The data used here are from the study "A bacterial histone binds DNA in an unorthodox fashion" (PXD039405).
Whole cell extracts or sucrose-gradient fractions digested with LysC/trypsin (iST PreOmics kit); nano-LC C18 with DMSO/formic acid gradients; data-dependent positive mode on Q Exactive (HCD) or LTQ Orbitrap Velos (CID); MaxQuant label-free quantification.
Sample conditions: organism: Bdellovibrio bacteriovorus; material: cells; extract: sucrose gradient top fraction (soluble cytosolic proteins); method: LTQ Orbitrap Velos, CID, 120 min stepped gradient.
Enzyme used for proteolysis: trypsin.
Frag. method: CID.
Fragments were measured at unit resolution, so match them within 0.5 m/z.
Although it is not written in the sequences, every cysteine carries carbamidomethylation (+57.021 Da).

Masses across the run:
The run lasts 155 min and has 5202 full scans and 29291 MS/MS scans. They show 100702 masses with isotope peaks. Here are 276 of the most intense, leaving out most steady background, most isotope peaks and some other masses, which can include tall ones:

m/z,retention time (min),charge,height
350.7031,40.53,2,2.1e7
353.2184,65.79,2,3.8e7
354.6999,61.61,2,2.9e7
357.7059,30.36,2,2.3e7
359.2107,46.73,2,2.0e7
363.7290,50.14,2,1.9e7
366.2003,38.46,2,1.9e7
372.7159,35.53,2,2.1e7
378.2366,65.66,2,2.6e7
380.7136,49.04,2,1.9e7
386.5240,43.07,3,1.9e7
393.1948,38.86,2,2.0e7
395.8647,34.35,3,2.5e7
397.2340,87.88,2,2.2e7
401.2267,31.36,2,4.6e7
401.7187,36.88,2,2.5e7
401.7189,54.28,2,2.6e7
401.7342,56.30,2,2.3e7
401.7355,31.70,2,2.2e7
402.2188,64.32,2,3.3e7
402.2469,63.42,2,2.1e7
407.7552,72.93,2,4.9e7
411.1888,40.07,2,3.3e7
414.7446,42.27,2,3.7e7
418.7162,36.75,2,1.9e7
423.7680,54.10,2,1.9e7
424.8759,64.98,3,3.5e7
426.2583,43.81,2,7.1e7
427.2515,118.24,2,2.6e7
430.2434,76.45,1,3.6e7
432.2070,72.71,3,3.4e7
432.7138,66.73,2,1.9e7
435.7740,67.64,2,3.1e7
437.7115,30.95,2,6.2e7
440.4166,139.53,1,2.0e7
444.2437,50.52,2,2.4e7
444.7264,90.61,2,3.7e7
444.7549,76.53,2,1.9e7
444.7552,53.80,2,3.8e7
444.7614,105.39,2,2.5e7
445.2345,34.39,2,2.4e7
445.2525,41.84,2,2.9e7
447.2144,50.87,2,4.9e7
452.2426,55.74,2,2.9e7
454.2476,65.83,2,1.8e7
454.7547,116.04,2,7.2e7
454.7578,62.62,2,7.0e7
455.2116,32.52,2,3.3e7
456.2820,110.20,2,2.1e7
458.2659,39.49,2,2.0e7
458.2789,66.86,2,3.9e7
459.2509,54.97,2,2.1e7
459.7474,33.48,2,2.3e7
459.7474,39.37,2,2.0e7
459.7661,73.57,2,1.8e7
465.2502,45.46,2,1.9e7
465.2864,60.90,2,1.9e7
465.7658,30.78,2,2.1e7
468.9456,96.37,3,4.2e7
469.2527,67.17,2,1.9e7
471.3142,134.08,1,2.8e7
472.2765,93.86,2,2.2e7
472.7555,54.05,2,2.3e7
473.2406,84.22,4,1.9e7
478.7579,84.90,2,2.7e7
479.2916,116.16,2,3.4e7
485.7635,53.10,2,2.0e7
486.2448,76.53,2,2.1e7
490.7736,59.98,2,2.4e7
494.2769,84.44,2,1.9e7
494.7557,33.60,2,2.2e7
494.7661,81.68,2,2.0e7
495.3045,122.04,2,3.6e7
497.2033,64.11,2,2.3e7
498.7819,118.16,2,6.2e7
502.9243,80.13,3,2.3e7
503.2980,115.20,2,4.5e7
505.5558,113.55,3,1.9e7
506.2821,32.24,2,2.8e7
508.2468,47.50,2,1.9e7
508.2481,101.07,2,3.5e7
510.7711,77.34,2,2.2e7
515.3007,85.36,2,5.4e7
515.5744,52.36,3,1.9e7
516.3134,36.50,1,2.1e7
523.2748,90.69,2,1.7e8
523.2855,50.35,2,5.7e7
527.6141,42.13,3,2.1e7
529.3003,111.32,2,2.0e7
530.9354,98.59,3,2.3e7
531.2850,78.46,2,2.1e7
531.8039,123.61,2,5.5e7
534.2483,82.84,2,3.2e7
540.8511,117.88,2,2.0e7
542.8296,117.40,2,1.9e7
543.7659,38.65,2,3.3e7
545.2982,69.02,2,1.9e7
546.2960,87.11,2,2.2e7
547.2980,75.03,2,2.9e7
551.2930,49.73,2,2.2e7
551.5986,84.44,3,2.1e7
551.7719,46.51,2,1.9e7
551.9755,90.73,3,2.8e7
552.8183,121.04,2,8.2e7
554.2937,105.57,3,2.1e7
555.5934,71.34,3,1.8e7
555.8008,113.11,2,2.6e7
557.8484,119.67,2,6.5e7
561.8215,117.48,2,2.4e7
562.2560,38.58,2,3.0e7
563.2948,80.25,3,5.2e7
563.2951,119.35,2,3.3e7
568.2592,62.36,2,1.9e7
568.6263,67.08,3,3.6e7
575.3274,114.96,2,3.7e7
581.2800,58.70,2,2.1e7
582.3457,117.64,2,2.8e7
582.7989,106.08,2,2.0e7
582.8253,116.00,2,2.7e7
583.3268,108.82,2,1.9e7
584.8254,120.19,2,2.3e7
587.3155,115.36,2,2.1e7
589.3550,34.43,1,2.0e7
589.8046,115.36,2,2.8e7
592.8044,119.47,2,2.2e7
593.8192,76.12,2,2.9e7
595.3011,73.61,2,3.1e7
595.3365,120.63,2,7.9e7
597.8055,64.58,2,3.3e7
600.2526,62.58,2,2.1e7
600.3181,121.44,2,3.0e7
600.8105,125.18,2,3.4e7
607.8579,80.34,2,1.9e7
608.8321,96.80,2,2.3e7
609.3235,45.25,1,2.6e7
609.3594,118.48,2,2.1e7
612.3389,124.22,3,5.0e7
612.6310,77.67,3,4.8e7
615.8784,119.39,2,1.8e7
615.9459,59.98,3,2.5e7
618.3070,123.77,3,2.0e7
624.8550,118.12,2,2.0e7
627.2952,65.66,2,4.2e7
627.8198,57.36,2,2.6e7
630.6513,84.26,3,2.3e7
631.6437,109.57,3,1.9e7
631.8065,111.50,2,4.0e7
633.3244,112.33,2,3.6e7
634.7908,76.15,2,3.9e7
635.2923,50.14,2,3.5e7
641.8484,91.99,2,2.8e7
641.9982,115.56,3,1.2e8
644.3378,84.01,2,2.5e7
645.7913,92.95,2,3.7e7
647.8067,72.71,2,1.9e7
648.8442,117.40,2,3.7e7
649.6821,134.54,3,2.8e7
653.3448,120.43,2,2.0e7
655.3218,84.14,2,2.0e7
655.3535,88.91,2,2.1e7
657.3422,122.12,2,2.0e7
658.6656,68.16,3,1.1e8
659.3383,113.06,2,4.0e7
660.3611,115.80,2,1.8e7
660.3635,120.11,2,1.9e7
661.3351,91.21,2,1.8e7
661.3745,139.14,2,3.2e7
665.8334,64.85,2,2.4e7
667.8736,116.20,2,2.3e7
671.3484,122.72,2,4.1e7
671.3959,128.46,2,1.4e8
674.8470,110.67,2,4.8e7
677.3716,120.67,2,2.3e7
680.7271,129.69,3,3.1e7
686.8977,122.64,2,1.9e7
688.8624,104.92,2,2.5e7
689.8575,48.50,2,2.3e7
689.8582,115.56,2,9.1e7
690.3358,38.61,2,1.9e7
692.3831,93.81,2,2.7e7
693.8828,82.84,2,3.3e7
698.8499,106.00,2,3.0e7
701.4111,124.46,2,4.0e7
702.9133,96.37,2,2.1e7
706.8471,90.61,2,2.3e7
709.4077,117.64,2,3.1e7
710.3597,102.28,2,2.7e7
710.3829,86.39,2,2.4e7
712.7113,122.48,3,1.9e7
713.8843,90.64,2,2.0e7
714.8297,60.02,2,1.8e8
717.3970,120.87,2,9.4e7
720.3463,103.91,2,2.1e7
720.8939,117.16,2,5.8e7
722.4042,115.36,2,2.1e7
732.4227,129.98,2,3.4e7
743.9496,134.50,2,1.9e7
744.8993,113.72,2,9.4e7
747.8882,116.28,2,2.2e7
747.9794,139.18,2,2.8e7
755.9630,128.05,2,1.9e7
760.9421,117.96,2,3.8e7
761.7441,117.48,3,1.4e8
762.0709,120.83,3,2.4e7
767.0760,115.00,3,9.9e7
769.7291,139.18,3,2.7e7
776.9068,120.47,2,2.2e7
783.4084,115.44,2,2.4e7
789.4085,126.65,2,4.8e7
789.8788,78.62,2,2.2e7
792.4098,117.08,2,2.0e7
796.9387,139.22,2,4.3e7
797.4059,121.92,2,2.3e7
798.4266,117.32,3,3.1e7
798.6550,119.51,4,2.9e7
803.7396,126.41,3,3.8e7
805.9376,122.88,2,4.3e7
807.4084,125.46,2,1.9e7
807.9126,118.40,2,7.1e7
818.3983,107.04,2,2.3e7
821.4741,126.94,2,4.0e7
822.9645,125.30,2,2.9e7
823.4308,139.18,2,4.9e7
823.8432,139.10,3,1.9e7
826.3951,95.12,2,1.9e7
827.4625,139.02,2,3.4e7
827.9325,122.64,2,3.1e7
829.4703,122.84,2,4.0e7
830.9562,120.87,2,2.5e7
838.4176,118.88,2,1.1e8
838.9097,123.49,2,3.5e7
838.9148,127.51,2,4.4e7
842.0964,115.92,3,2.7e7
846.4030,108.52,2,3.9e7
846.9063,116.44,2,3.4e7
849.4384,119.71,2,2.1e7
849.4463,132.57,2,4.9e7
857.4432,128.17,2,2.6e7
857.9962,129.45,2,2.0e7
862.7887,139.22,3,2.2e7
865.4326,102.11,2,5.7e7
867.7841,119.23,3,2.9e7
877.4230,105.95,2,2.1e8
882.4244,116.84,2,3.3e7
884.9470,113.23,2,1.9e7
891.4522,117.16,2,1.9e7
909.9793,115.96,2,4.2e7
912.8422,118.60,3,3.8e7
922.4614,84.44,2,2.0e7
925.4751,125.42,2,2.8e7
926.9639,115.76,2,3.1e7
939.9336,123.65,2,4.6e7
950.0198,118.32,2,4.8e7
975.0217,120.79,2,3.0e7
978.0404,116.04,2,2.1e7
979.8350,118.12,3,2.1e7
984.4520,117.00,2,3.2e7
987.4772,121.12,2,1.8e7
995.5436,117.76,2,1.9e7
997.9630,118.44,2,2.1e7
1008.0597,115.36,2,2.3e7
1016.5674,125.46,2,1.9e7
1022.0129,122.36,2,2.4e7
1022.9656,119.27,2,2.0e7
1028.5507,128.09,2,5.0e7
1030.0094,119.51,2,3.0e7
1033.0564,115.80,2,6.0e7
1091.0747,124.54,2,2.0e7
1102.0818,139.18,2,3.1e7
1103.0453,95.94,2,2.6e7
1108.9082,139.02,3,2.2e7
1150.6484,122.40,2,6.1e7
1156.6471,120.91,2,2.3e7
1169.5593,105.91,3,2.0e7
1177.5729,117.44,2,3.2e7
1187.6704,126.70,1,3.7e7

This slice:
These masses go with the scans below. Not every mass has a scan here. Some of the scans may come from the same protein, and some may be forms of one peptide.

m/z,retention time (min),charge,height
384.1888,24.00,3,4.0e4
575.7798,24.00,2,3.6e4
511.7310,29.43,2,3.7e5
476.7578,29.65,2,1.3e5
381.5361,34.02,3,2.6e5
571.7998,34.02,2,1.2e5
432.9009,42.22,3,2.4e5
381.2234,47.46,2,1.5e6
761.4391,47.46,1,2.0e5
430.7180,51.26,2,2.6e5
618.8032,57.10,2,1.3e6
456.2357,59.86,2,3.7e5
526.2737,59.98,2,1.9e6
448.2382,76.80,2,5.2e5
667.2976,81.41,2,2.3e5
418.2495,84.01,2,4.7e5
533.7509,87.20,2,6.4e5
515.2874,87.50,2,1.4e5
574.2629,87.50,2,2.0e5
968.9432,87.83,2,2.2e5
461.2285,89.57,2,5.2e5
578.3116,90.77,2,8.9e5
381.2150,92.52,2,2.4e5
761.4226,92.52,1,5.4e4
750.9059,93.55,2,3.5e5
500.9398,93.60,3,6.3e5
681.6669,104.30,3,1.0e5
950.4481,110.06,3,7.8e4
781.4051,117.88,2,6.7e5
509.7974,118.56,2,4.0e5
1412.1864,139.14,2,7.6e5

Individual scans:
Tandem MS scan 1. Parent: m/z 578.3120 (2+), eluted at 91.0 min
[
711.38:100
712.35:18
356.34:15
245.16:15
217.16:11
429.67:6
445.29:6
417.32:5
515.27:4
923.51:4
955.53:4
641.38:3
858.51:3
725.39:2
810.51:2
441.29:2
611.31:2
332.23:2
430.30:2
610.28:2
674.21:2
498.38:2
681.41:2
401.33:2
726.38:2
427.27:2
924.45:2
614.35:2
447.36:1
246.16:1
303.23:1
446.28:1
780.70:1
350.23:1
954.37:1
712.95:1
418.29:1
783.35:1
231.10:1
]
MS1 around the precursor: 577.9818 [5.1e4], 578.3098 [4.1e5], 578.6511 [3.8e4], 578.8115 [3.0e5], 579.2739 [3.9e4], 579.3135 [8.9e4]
Fragment ions: 515.27 y4; 711.38 y6 +PV; 356.34 y6^2; 858.51 y7 +F; 429.67 y7^2; 955.53 y8 +P; 445.29 b4; 641.38 b6 +PV; 417.32 a4; 446.28 b4 isotope; 712.35 y6 isotope
Suggested sequence: LSPFPVPNER (confident, 99%)
Protein: Adventurous gliding motility protein U (agmU, Q6MMZ1)

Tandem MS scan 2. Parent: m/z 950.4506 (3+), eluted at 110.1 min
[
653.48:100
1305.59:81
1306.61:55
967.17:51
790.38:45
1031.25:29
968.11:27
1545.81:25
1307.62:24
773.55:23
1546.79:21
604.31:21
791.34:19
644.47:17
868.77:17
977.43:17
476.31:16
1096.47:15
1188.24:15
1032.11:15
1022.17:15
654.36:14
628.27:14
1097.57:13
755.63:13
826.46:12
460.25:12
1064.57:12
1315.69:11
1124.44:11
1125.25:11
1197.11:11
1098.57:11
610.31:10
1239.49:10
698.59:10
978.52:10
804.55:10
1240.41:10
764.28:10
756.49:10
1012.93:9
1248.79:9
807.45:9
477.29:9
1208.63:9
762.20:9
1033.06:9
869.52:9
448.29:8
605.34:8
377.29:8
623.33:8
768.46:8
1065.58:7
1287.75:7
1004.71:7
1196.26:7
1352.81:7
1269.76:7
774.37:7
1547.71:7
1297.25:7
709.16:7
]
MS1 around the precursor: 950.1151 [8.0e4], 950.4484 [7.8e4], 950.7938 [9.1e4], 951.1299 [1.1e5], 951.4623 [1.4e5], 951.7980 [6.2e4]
Fragment ions: nothing assigned
Suggested sequence: no confident match

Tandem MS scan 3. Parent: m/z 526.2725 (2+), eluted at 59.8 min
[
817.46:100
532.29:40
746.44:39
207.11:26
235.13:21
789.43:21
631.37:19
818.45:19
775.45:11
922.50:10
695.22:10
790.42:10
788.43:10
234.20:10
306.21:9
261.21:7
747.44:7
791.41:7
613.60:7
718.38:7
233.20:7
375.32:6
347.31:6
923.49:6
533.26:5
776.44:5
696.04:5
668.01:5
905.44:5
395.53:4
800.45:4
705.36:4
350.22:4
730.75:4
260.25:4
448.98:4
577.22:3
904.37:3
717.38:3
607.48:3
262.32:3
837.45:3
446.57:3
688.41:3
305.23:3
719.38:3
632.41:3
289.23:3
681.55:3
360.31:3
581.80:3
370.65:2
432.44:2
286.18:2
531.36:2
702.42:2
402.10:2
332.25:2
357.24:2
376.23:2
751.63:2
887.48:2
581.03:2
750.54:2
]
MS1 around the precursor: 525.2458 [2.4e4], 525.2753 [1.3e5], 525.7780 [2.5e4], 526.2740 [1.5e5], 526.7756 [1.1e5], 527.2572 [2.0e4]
Fragment ions: 234.20 y2 +SK; 347.31 y3 +I; 532.29 y5 +GQ; 631.37 y6 +V; 746.44 y7 +D; 817.46 y8 +A; 235.13 b2 +AY; 306.21 b3 +A; 577.22 b6 +DVG; 705.36 b7 +Q; 818.45 b8 +I; 905.44 b9 +S; 688.41 b7-NH3; 887.48 b9-H2O; 207.11 a2; 533.26 y5 isotope; 632.41 y6 isotope; 747.44 y7 isotope
Suggested sequence: AYADVGQISK (confident, 99%)
Protein: Adventurous gliding motility protein U (agmU, Q6MMZ1)

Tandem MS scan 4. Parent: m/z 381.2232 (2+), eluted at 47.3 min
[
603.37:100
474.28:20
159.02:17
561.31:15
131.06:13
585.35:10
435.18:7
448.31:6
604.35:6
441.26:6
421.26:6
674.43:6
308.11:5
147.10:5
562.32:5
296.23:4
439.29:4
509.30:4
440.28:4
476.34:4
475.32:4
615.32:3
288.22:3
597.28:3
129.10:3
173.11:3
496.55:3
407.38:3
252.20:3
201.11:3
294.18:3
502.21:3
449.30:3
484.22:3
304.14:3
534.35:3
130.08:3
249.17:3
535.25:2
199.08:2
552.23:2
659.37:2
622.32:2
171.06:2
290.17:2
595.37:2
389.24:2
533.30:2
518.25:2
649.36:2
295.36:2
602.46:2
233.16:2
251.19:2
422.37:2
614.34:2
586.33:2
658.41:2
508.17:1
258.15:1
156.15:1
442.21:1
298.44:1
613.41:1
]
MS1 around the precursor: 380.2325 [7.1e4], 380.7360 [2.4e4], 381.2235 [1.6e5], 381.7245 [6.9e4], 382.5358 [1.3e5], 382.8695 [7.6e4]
Fragment ions: 147.10 y1 +K; 474.28 y4 +TLL; 603.37 y5 +E; 674.43 y6 +A; 159.02 b2 +SA; 288.22 b3 +E; 502.21 b5 +TL; 615.32 b6 +L; 129.10 y1-H2O; 585.35 y5-H2O; 484.22 b5-H2O; 597.28 b6-H2O; 131.06 a2; 475.32 y4 isotope; 604.35 y5 isotope
Suggested sequence: SAETLLK (confident, 99%)
Protein: Adventurous gliding motility protein U (agmU, Q6MMZ1)

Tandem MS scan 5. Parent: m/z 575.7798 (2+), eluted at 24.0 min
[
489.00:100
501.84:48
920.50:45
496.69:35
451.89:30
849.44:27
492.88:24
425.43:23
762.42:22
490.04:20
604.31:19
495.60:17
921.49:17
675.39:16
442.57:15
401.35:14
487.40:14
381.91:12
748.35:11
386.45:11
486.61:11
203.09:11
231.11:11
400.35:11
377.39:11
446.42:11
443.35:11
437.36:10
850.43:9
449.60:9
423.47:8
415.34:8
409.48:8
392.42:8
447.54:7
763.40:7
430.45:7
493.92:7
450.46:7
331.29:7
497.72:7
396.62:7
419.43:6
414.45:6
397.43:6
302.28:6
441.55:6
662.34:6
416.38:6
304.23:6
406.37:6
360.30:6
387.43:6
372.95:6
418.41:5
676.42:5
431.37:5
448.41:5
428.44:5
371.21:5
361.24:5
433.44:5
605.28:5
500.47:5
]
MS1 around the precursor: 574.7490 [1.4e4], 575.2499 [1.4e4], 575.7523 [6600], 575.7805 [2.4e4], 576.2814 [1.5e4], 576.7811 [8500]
Fragment ions: 360.30 y3 +GRK; 604.31 y5 +DE; 675.39 y6 +A; 762.42 y7 +S; 381.91 y7^2; 849.44 y8 +S; 425.43 y8^2; 920.50 y9 +A; 231.11 b2 +VM; 302.28 b3 +A; 662.34 b7; 451.89 y9-H2O^2; 371.21 b4-H2O; 203.09 a2; 605.28 y5 isotope; 676.42 y6 isotope; 850.43 y8 isotope; 921.49 y9 isotope
Suggested sequence: VMASSADEGRK (probable, 95%)
Protein: Adventurous gliding motility protein U (agmU, Q6MMZ1)

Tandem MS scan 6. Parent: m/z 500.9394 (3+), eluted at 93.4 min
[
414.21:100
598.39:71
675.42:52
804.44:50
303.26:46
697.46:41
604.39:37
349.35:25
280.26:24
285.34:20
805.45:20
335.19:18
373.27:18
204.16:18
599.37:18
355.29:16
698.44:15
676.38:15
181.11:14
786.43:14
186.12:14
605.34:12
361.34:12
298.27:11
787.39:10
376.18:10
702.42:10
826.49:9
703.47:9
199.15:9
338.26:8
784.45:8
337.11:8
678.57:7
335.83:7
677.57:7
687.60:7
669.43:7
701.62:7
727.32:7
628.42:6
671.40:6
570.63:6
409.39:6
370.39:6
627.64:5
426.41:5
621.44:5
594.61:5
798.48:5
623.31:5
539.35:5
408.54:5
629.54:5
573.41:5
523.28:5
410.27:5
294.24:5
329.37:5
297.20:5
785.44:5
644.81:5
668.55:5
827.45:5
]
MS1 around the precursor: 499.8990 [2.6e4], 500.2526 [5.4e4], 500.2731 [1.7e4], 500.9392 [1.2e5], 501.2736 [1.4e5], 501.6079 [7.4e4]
Fragment ions: 361.34 y3 +TLK; 604.39 y5 +NE; 675.42 y6 +A; 804.44 y7 +E; 598.39 b5; 697.46 b6 +V; 349.35 b6^2; 826.49 b7 +E; 414.21 b7^2; 621.44 b11^2; 786.43 y7-H2O; 338.26 b3 or y6^2; 599.37 b5 isotope; 605.34 y5 isotope; 676.38 y6 isotope; 698.44 b6 isotope; 805.45 y7 isotope; 827.45 b7 isotope
Suggested sequence: SHLFLVEANETLK (confident, 99%)
Protein: Adventurous gliding motility protein U (agmU, Q6MMZ1)

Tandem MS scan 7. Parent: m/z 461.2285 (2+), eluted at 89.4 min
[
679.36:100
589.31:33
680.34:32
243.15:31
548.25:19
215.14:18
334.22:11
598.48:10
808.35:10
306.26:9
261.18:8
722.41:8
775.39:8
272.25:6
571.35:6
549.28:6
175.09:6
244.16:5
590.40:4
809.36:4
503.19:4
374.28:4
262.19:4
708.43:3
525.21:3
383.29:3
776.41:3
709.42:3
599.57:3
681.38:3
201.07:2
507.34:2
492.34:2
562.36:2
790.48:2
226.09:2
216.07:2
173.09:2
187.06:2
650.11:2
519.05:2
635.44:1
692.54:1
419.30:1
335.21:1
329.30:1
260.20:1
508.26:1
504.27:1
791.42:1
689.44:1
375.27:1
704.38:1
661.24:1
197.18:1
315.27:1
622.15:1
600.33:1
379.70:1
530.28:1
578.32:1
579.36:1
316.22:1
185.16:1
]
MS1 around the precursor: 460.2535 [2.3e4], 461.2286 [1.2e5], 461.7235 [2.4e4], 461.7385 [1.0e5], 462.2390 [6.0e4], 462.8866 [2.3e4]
Fragment ions: 175.09 y1 +R; 272.25 y2 +P; 548.25 y4 +EF; 679.36 y5 +M; 808.35 y6 +E; 243.15 b2 +IE; 374.28 b3 +M; 503.19 b4 +E; 215.14 a2; 375.27 b3 isotope; 504.27 b4 isotope; 549.28 y4 isotope; 680.34 y5 isotope; 809.36 y6 isotope
Suggested sequence: IEMEFPR (confident, 99%)
Protein: Adventurous gliding motility protein U (agmU, Q6MMZ1)

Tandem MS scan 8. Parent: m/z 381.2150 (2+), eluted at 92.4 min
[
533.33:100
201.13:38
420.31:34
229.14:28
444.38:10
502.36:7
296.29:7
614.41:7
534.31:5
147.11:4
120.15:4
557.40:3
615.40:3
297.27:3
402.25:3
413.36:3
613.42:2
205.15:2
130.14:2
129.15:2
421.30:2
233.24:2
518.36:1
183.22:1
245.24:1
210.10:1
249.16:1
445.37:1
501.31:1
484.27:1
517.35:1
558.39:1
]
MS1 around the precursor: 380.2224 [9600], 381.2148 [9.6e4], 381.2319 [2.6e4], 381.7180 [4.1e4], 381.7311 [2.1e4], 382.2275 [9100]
Fragment ions: 147.11 y1 +K; 420.31 y4 +AAM; 533.33 y5 +L; 229.14 b2 +DL; 413.36 b4 +LA; 484.27 b5 +A; 615.40 b6 +M; 129.15 y1-H2O; 130.14 y1-NH3; 402.25 y4-H2O; 201.13 a2; 421.30 y4 isotope; 534.31 y5 isotope
Suggested sequence: DLLAAMK (confident, 99%)
Protein: Putative glutamate--cysteine ligase 2 (Bd2263, Q6MKW4)

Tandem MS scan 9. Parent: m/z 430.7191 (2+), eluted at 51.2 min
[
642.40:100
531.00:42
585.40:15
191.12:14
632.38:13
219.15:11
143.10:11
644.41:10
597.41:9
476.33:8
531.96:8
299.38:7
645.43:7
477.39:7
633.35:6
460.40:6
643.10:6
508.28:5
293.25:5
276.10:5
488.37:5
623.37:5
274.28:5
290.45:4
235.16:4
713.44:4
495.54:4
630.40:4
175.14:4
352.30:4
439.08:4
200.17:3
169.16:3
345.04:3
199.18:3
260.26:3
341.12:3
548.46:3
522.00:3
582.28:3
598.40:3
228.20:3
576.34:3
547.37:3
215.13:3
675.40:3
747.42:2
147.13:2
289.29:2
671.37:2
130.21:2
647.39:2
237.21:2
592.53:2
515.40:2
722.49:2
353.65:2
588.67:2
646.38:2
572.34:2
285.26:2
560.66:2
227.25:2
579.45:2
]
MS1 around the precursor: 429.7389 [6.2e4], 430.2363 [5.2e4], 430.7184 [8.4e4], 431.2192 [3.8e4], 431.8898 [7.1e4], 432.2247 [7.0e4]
Fragment ions: 175.14 y1 +R; 274.28 y2 +V; 585.40 y5 +PDV; 642.40 y6 +G; 219.15 b2 +SM; 276.10 b3 +G; 191.12 a2
Suggested sequence: SMGPDVVR (probable, 90%)
Protein: Adventurous gliding motility protein U (agmU, Q6MMZ1)

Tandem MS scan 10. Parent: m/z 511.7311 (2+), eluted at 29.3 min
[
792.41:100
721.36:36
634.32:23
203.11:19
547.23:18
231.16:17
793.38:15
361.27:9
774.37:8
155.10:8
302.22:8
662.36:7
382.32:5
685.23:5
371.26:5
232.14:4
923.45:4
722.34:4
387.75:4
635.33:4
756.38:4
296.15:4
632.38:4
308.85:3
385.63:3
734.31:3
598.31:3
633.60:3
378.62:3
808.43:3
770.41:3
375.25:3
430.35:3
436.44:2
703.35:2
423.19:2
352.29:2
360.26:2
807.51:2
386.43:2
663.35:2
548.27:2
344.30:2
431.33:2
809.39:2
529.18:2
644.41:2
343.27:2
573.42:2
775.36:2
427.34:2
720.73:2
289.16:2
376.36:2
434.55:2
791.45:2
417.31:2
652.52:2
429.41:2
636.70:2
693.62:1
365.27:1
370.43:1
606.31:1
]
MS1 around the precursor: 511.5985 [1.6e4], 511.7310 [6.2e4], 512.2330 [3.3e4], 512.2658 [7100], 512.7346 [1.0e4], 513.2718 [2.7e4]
Relative to scan 5, the neutral mass is about 128.10 Da lighter. Shared peaks include scan 5's b2, b3 and b7. Moved by the same mass: that scan's y3 to 232.14 (y2 here), y7 to 634.32 (y6 here), y8 to 721.36 (y7 here), y9 to 792.41 (y8 here).
Fragment ions: 232.14 y2 +GR; 634.32 y6; 721.36 y7 +S; 792.41 y8 +A; 923.45 y9 +M; 231.16 b2 +VM; 302.22 b3 +A; 662.36 b7; 703.35 y7-H2O; 774.37 y8-H2O; 371.26 b4-H2O; 203.11 a2; 361.27 y3 or a4; 547.23 y5 or b6; 635.33 y6 isotope; 663.35 b7 isotope; 722.34 y7 isotope; 793.38 y8 isotope
Suggested sequence: VMASSADEGR (confident, 99%)
Protein: Adventurous gliding motility protein U (agmU, Q6MMZ1)

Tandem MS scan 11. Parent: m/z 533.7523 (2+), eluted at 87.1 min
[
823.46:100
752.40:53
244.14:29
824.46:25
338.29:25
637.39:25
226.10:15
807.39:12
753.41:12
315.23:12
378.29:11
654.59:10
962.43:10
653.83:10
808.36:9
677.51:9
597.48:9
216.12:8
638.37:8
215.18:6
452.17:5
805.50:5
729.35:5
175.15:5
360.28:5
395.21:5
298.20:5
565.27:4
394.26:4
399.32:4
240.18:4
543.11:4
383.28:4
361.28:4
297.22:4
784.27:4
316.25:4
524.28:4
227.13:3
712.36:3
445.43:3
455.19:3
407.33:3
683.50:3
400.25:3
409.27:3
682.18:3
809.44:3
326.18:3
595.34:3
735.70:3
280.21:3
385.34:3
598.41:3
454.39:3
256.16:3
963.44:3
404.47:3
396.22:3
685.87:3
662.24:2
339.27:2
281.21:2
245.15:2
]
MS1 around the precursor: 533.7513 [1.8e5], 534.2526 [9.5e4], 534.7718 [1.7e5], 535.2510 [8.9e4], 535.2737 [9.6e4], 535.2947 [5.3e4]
Fragment ions: 175.15 y1 +R; 338.29 y2 +Y; 524.28 y3 +W; 637.39 y4 +L; 752.40 y5 +D; 823.46 y6 +A; 244.14 b2 +NE; 315.23 b3 +A; 729.35 b6 +DLW; 805.50 y6-H2O; 226.10 b2-H2O; 297.22 b3-H2O; 298.20 b3-NH3; 712.36 b6-NH3; 216.12 a2; 638.37 y4 isotope; 753.41 y5 isotope; 824.46 y6 isotope
Suggested sequence: NEADLWYR (confident, 99%)
Protein: Adventurous gliding motility protein U (agmU, Q6MMZ1)

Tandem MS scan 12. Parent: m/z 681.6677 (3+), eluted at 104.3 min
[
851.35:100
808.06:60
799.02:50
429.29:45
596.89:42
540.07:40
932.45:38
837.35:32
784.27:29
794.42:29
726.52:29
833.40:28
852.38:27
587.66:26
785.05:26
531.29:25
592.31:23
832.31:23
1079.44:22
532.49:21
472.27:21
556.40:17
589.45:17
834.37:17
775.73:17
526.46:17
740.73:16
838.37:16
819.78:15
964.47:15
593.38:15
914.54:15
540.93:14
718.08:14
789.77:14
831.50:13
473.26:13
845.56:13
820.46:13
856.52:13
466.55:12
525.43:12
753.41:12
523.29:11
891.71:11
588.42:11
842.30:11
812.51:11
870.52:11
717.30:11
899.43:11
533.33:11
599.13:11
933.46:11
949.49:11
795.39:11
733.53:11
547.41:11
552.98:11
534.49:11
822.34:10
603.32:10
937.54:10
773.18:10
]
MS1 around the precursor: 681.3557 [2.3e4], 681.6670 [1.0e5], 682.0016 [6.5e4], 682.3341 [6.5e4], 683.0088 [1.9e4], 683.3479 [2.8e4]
Fragment ions: 429.29 y4; 592.31 y5 +Y; 794.42 y7 +DS; 851.35 y8 +G; 964.47 y9 +I; 556.40 y10^2 +F; 833.40 b7; 932.45 b8 +V; 1079.44 b9 +F; 540.07 b9^2; 596.89 b10^2 +I; 726.52 b13^2 +GDS; 808.06 b14^2 +Y; 856.52 b15^2 +P; 799.02 b14-H2O^2; 795.39 y7 isotope; 852.38 y8 isotope; 933.46 b8 isotope
Suggested sequence: EAM[+15.9949]RDLTVFIGDSYPANK (confident, 98%)
Protein: Adventurous gliding motility protein U (agmU, Q6MMZ1)

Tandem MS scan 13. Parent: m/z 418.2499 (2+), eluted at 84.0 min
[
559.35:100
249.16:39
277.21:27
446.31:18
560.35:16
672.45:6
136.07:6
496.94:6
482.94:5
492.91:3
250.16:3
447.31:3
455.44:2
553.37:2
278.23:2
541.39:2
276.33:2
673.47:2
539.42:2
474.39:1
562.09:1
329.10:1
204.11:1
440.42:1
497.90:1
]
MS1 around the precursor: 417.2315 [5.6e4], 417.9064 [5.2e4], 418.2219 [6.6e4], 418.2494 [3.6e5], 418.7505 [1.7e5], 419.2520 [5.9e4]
Fragment ions: 446.31 y4; 559.35 y5 +I; 672.45 y6 +L; 277.21 b2 +YL; 447.31 b4 +IG; 541.39 y5-H2O; 249.16 a2; 673.47 y6 isotope
Suggested sequence: YLIGLEK (confident, 99%)
Protein: HTH cro/C1-type domain-containing protein (Bd1749, Q6MM90)

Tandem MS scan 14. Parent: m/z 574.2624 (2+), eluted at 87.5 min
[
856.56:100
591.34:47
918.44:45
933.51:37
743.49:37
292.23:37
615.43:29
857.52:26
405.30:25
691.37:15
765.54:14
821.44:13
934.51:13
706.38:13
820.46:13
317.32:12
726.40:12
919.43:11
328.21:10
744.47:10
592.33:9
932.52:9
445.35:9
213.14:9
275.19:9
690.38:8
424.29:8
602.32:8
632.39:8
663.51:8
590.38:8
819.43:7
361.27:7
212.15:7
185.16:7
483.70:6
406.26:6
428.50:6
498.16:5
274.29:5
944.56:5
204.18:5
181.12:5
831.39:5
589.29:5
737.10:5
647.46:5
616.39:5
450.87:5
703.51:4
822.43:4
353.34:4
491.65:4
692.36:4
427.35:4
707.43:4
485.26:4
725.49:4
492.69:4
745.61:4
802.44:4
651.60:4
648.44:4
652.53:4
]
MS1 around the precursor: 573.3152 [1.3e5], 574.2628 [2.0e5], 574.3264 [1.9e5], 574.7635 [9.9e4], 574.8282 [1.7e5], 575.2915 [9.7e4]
Fragment ions: 274.29 y2 +VR; 405.30 y3 +M; 591.34 y4 +W; 706.38 y5 +D; 821.44 y6 +D; 918.44 y7 +P; 743.49 b6; 212.15 b2-H2O; 213.14 b2-NH3; 424.29 b4-H2O; 726.40 b6-NH3; 406.26 y3 isotope; 592.33 y4 isotope; 707.43 y5 isotope; 744.47 b6 isotope; 822.43 y6 isotope; 919.43 y7 isotope
Suggested sequence: QTPDDWMVR (confident, 99%)
Protein: Putative glutamate--cysteine ligase 2 (Bd2263, Q6MKW4)

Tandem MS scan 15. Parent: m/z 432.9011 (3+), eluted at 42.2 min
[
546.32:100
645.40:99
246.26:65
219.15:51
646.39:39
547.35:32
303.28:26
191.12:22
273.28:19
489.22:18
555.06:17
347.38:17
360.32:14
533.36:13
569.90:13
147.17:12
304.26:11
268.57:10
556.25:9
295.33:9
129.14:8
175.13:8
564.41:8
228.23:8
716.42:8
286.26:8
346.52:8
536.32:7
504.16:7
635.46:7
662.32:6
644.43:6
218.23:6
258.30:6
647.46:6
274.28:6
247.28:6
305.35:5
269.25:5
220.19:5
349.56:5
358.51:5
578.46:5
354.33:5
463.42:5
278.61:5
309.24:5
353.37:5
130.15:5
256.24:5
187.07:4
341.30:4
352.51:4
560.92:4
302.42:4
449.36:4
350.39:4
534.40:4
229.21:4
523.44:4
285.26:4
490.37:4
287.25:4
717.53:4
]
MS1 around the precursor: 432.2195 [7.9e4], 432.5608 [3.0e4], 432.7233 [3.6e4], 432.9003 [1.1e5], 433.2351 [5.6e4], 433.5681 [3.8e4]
Fragment ions: nothing assigned
Suggested sequence: no peptide assigned

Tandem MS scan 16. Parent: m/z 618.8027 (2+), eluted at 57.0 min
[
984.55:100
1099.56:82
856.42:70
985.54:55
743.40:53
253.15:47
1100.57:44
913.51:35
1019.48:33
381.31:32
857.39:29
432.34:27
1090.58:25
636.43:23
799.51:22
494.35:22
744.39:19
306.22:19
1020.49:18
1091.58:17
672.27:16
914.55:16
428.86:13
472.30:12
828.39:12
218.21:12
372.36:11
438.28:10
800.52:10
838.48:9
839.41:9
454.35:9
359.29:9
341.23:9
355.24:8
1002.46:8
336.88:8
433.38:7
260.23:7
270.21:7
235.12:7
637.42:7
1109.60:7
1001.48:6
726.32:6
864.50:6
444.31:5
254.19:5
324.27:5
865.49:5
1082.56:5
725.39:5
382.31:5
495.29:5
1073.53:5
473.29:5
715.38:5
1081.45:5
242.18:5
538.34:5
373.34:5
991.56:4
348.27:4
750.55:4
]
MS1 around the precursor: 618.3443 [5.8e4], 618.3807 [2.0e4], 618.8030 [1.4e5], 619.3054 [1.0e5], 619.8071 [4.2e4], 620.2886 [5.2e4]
Fragment ions: 218.21 y2 +AK; 381.31 y3 +Y; 494.35 y4 +L; 636.43 y6 +AA; 799.51 y7 +Y; 913.51 y8 +N; 984.55 y9 +A; 1099.56 y10 +D; 253.15 b2 +HD; 324.27 b3 +A; 438.28 b4 +N; 672.27 b6 +YA; 743.40 b7 +A; 372.36 b7^2; 856.42 b8 +L; 428.86 b8^2; 1019.48 b9 +Y; 1090.58 b10 +A; 1082.56 y10-NH3; 235.12 b2-H2O; 306.22 b3-H2O; 725.39 b7-H2O; 726.32 b7-NH3; 838.48 b8-H2O; 1001.48 b9-H2O; 1002.46 b9-NH3; 1073.53 b10-NH3; 715.38 a7; 991.56 a9; 382.31 y3 isotope; 495.29 y4 isotope; 637.42 y6 isotope; 744.39 b7 isotope; 800.52 y7 isotope; 857.39 b8 isotope; 914.55 y8 isotope; 985.54 y9 isotope; 1020.49 b9 isotope; 1091.58 b10 isotope; 1100.57 y10 isotope
Suggested sequence: HDANYAALYAK (confident, 99%)
Protein: Adventurous gliding motility protein U (agmU, Q6MMZ1)

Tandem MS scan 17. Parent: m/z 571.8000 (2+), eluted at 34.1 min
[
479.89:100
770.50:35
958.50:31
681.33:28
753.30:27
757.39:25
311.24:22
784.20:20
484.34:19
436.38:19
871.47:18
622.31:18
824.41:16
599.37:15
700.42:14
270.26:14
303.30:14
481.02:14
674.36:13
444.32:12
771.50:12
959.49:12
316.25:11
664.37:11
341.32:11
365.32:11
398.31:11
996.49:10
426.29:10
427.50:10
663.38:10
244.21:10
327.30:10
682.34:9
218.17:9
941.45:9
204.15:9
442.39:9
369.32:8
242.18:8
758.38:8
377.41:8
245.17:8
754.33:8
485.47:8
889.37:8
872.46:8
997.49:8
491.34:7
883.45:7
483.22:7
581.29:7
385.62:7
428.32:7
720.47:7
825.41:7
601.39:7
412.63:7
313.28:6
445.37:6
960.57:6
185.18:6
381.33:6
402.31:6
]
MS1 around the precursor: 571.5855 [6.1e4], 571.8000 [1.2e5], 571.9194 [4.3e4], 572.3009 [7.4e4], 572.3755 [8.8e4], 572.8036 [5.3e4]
Fragment ions: 218.17 y2 +AK; 365.32 y3 +F; 599.37 y5 +HP; 700.42 y6 +T; 757.39 y7 +G; 871.47 y8 +N; 436.38 y8^2; 958.50 y9 +S; 479.89 y9^2; 185.18 b2 +LA; 681.33 b7; 341.32 b7^2; 996.49 b10 +PFA; 444.32 y4-H2O; 581.29 y5-H2O; 941.45 y9-NH3; 426.29 b5-NH3; 663.38 b7-H2O; 664.37 b7-NH3; 244.21 a3; 682.34 b7 isotope; 758.38 y7 isotope; 872.46 y8 isotope; 959.49 y9 isotope; 997.49 b10 isotope
Suggested sequence: LASNGTHPFAK (confident, 99%)
Protein: Putative glutamate--cysteine ligase 2 (Bd2263, Q6MKW4)

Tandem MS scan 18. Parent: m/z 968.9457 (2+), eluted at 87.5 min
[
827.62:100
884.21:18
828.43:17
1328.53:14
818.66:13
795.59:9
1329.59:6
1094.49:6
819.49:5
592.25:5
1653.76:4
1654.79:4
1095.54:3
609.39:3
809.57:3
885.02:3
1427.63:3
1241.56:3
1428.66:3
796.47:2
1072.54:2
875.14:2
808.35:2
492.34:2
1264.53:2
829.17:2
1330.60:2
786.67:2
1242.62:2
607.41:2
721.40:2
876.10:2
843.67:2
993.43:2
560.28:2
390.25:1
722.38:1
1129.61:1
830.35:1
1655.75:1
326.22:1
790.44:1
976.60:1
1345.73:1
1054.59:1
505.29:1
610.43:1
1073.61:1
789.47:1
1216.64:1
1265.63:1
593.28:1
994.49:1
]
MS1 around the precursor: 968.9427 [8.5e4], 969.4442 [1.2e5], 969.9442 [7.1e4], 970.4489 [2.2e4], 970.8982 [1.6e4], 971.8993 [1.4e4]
Fragment ions: 390.25 y3 +NEK; 505.29 y4 +D; 592.25 y5 +S; 808.35 y7 +SE; 1094.49 y10 +TQG; 1241.56 y11 +M[+15.9949]; 1328.53 y12 +S; 1427.63 y13 +V; 1653.76 y15 +PE; 827.62 y15^2; 884.21 y16^2 +L; 609.39 b6; 1072.54 b10; 1129.61 b11 +G; 1216.64 b12 +S; 818.66 y15-H2O^2; 875.14 y16-H2O^2; 492.34 b5-H2O; 1054.59 b10-H2O; 593.28 y5 isotope; 610.43 b6 isotope; 1073.61 b10 isotope; 1095.54 y10 isotope; 1242.62 y11 isotope; 1329.59 y12 isotope; 1428.66 y13 isotope; 1654.79 y15 isotope
Suggested sequence: GLLPEVSM[+15.9949]TQGSESDNEK (confident, 99%)
Protein: Adventurous gliding motility protein U (agmU, Q6MMZ1)

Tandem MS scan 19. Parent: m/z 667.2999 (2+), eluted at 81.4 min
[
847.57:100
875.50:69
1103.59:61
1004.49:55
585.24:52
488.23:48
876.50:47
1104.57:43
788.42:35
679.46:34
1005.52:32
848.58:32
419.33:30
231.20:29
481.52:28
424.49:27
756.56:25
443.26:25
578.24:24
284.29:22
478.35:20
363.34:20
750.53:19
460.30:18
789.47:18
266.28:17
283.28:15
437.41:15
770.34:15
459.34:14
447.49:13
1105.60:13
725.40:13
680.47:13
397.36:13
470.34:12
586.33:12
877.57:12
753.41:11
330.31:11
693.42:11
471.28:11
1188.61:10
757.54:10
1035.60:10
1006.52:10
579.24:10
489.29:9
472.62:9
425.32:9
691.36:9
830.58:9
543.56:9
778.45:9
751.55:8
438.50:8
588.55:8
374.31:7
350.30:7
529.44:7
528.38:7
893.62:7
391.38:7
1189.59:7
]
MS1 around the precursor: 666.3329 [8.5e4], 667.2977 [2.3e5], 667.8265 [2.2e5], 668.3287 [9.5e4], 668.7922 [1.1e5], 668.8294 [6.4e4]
Fragment ions: 363.34 y3 +STR; 478.35 y4 +D; 788.42 y6 +FY; 875.50 y7 +S; 1004.49 y8 +E; 1103.59 y9 +V; 231.20 b2 +TE; 330.31 b3 +V; 459.34 b4 +E; 693.42 b6 +SF; 460.30 y4-H2O; 528.38 b5-H2O; 789.47 y6 isotope; 876.50 y7 isotope; 1005.52 y8 isotope; 1104.57 y9 isotope
Suggested sequence: TEVESFYDSTR (confident, 99%)
Protein: Flagellar protein FliL (fliL, Q6MPP4)

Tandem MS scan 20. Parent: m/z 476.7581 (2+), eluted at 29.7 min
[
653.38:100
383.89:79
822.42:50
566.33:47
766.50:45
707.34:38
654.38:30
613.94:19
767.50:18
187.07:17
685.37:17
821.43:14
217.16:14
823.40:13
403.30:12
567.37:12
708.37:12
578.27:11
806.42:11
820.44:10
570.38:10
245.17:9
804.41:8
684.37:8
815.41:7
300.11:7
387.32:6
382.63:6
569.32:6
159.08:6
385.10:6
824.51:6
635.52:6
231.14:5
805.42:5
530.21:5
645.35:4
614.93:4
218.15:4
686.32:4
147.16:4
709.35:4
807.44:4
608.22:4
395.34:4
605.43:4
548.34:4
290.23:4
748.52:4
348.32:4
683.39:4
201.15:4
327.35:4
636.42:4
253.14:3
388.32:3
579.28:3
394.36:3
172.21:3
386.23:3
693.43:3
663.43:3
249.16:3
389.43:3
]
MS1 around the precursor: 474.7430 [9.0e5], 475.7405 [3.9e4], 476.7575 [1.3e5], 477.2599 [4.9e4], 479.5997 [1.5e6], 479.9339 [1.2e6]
Fragment ions: 147.16 y1 +K; 403.30 y3 +QK; 653.38 y5 +YS; 766.50 y6 +L; 383.89 y6^2; 187.07 b2 +EG; 300.11 b3 +L; 806.42 b7; 748.52 y6-H2O; 159.08 a2; 654.38 y5 isotope; 767.50 y6 isotope; 807.44 b7 isotope
Suggested sequence: EGLYSQKK (likely, 65%) or EGLSYQKK (unlikely, 20%)
Protein: HTH cro/C1-type domain-containing protein (Bd1749, Q6MM90), if the peptide is right

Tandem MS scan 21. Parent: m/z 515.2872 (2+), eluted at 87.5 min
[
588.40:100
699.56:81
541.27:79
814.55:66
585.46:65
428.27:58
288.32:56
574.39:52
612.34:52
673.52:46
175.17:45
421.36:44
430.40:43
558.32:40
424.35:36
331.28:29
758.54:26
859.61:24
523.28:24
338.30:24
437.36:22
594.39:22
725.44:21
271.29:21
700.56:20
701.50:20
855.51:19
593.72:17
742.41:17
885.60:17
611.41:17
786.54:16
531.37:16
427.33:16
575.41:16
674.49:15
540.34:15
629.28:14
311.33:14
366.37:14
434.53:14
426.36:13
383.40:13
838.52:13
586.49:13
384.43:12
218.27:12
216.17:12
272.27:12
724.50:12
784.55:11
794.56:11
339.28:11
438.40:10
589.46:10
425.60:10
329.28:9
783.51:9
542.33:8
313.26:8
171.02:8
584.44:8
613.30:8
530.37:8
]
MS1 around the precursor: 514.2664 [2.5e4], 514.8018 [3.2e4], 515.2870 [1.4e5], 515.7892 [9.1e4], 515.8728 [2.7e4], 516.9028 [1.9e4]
Fragment ions: 175.17 y1 +R; 288.32 y2 +L; 585.46 y5 +LAL; 699.56 y6 +N; 814.55 y7 +D; 885.60 y8 +A; 216.17 b3 +SGA; 331.28 b4 +D; 558.32 b6 +NL; 629.28 b7 +A; 742.41 b8 +L; 855.51 b9 +L; 313.26 b4-H2O; 540.34 b6-H2O; 541.27 b6-NH3; 611.41 b7-H2O; 612.34 b7-NH3; 724.50 b8-H2O; 725.44 b8-NH3; 838.52 b9-NH3; 542.33 b6-NH3 isotope; 586.49 y5 isotope; 613.30 b7-NH3 isotope; 700.56 y6 isotope
Suggested sequence: SGADNLALLR (confident, 99%)
Protein: Putative fibronectin/fibrinogen-binding protein (Bd1021, Q6MP44)

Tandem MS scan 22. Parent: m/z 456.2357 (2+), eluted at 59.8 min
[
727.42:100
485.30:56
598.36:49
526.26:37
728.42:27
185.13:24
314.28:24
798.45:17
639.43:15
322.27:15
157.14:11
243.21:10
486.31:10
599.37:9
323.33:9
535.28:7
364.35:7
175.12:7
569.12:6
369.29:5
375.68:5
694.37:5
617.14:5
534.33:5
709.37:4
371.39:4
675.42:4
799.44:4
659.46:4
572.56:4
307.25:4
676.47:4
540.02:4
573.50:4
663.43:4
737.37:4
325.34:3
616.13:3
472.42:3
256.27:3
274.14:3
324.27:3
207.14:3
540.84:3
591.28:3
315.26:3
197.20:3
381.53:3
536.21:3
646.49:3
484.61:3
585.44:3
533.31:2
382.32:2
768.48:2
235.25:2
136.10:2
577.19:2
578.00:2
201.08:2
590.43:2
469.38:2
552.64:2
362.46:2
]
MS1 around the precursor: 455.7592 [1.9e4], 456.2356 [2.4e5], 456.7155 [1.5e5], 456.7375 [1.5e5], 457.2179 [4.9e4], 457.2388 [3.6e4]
Fragment ions: 175.12 y1 +R; 322.27 y2 +M[+15.9949]; 485.30 y3 +Y; 598.36 y4 +L; 727.42 y5 +E; 798.45 y6 +A; 185.13 b2 +LA; 314.28 b3 +E; 590.43 b5 +LY; 737.37 b6 +M[+15.9949]; 157.14 y1-H2O or a2; 136.10 immonium Y; 486.31 y3 isotope; 599.37 y4 isotope; 728.42 y5 isotope; 799.44 y6 isotope
Suggested sequence: LAELYM[+15.9949]R (confident, 99%)
Protein: Adventurous gliding motility protein U (agmU, Q6MMZ1)

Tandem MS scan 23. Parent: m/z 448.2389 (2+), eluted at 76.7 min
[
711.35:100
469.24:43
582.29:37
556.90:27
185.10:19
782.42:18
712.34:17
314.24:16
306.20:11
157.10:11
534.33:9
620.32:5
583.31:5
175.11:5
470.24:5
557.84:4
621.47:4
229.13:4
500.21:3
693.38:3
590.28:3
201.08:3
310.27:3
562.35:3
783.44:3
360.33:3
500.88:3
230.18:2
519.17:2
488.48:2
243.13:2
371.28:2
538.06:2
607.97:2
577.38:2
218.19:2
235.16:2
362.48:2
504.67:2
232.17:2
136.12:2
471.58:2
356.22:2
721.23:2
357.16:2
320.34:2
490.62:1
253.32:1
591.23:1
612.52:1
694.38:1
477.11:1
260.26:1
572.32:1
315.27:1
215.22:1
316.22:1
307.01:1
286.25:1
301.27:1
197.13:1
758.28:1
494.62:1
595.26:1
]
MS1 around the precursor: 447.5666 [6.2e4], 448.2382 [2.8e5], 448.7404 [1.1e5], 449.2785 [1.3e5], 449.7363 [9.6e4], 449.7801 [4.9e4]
Relative to scan 22, the neutral mass is about 15.99 Da lighter. Shared peaks include scan 22's b2, b3, b5 and y1. Shifted by that mass: scan 22's y2 to 306.20, y3 to 469.24, y4 to 582.29, y5 to 711.35, y6 to 782.42.
Fragment ions: 175.11 y1 +R; 306.20 y2 +M; 469.24 y3 +Y; 582.29 y4 +L; 711.35 y5 +E; 782.42 y6 +A; 185.10 b2 +LA; 314.24 b3 +E; 590.28 b5 +LY; 562.35 a5; 157.10 a2 or y1-H2O; 470.24 y3 isotope; 583.31 y4 isotope; 591.23 b5 isotope; 712.34 y5 isotope; 783.44 y6 isotope
Suggested sequence: LAELYMR (confident, 99%)
Protein: Adventurous gliding motility protein U (agmU, Q6MMZ1)

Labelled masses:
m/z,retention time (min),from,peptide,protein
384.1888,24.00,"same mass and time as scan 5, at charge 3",VMASSADEGRK,agmU
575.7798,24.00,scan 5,VMASSADEGRK,agmU
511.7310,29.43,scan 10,VMASSADEGR,agmU
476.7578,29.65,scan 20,EGLYSQKK (uncertain),"HTH cro/C1-type domain-containing protein (Q6MM90), if the peptide is right"
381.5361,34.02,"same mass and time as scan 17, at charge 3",LASNGTHPFAK,Bd2263
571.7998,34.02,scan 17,LASNGTHPFAK,Bd2263
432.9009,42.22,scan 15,unlabelled,-
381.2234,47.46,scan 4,SAETLLK,agmU
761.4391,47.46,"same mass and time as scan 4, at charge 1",SAETLLK,agmU
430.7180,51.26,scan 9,SMGPDVVR,agmU
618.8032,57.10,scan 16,HDANYAALYAK,agmU
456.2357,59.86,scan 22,LAELYM[+15.9949]R,agmU
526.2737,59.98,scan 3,AYADVGQISK,agmU
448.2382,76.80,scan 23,LAELYMR,agmU
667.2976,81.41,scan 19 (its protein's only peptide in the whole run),TEVESFYDSTR,fliL (rests on one peptide)
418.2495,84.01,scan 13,YLIGLEK,HTH cro/C1-type domain-containing protein (Q6MM90)
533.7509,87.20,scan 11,NEADLWYR,agmU
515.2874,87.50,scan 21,SGADNLALLR,Putative fibronectin/fibrinogen-binding protein (Q6MP44)
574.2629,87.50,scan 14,QTPDDWMVR,Bd2263
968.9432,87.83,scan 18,GLLPEVSM[+15.9949]TQGSESDNEK,agmU
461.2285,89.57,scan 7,IEMEFPR,agmU
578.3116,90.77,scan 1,LSPFPVPNER,agmU
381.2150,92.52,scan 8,DLLAAMK,Bd2263
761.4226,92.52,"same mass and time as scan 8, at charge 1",DLLAAMK,Bd2263
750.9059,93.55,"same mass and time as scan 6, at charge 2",SHLFLVEANETLK,agmU
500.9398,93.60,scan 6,SHLFLVEANETLK,agmU
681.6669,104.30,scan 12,EAM[+15.9949]RDLTVFIGDSYPANK,agmU
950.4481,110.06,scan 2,unlabelled,-
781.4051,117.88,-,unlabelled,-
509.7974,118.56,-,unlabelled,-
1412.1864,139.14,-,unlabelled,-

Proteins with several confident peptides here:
- Scans 1, 3, 4, 5, 6, 7, 9, 10, 11, 12, 16, 18, 22 and 23: 13 peptides of Adventurous gliding motility protein U (agmU, Q6MMZ1). These scans cover residues 27-44, 76-90, 109-118, 133-139, 265-282, 328-348, 470-480, 579-589 and 680-696 of its 1237 residues.
- Scans 8, 14 and 17: 3 peptides of Putative glutamate--cysteine ligase 2 (Bd2263, Q6MKW4). These scans cover residues 95-105, 276-284 and 316-322 of its 378 residues.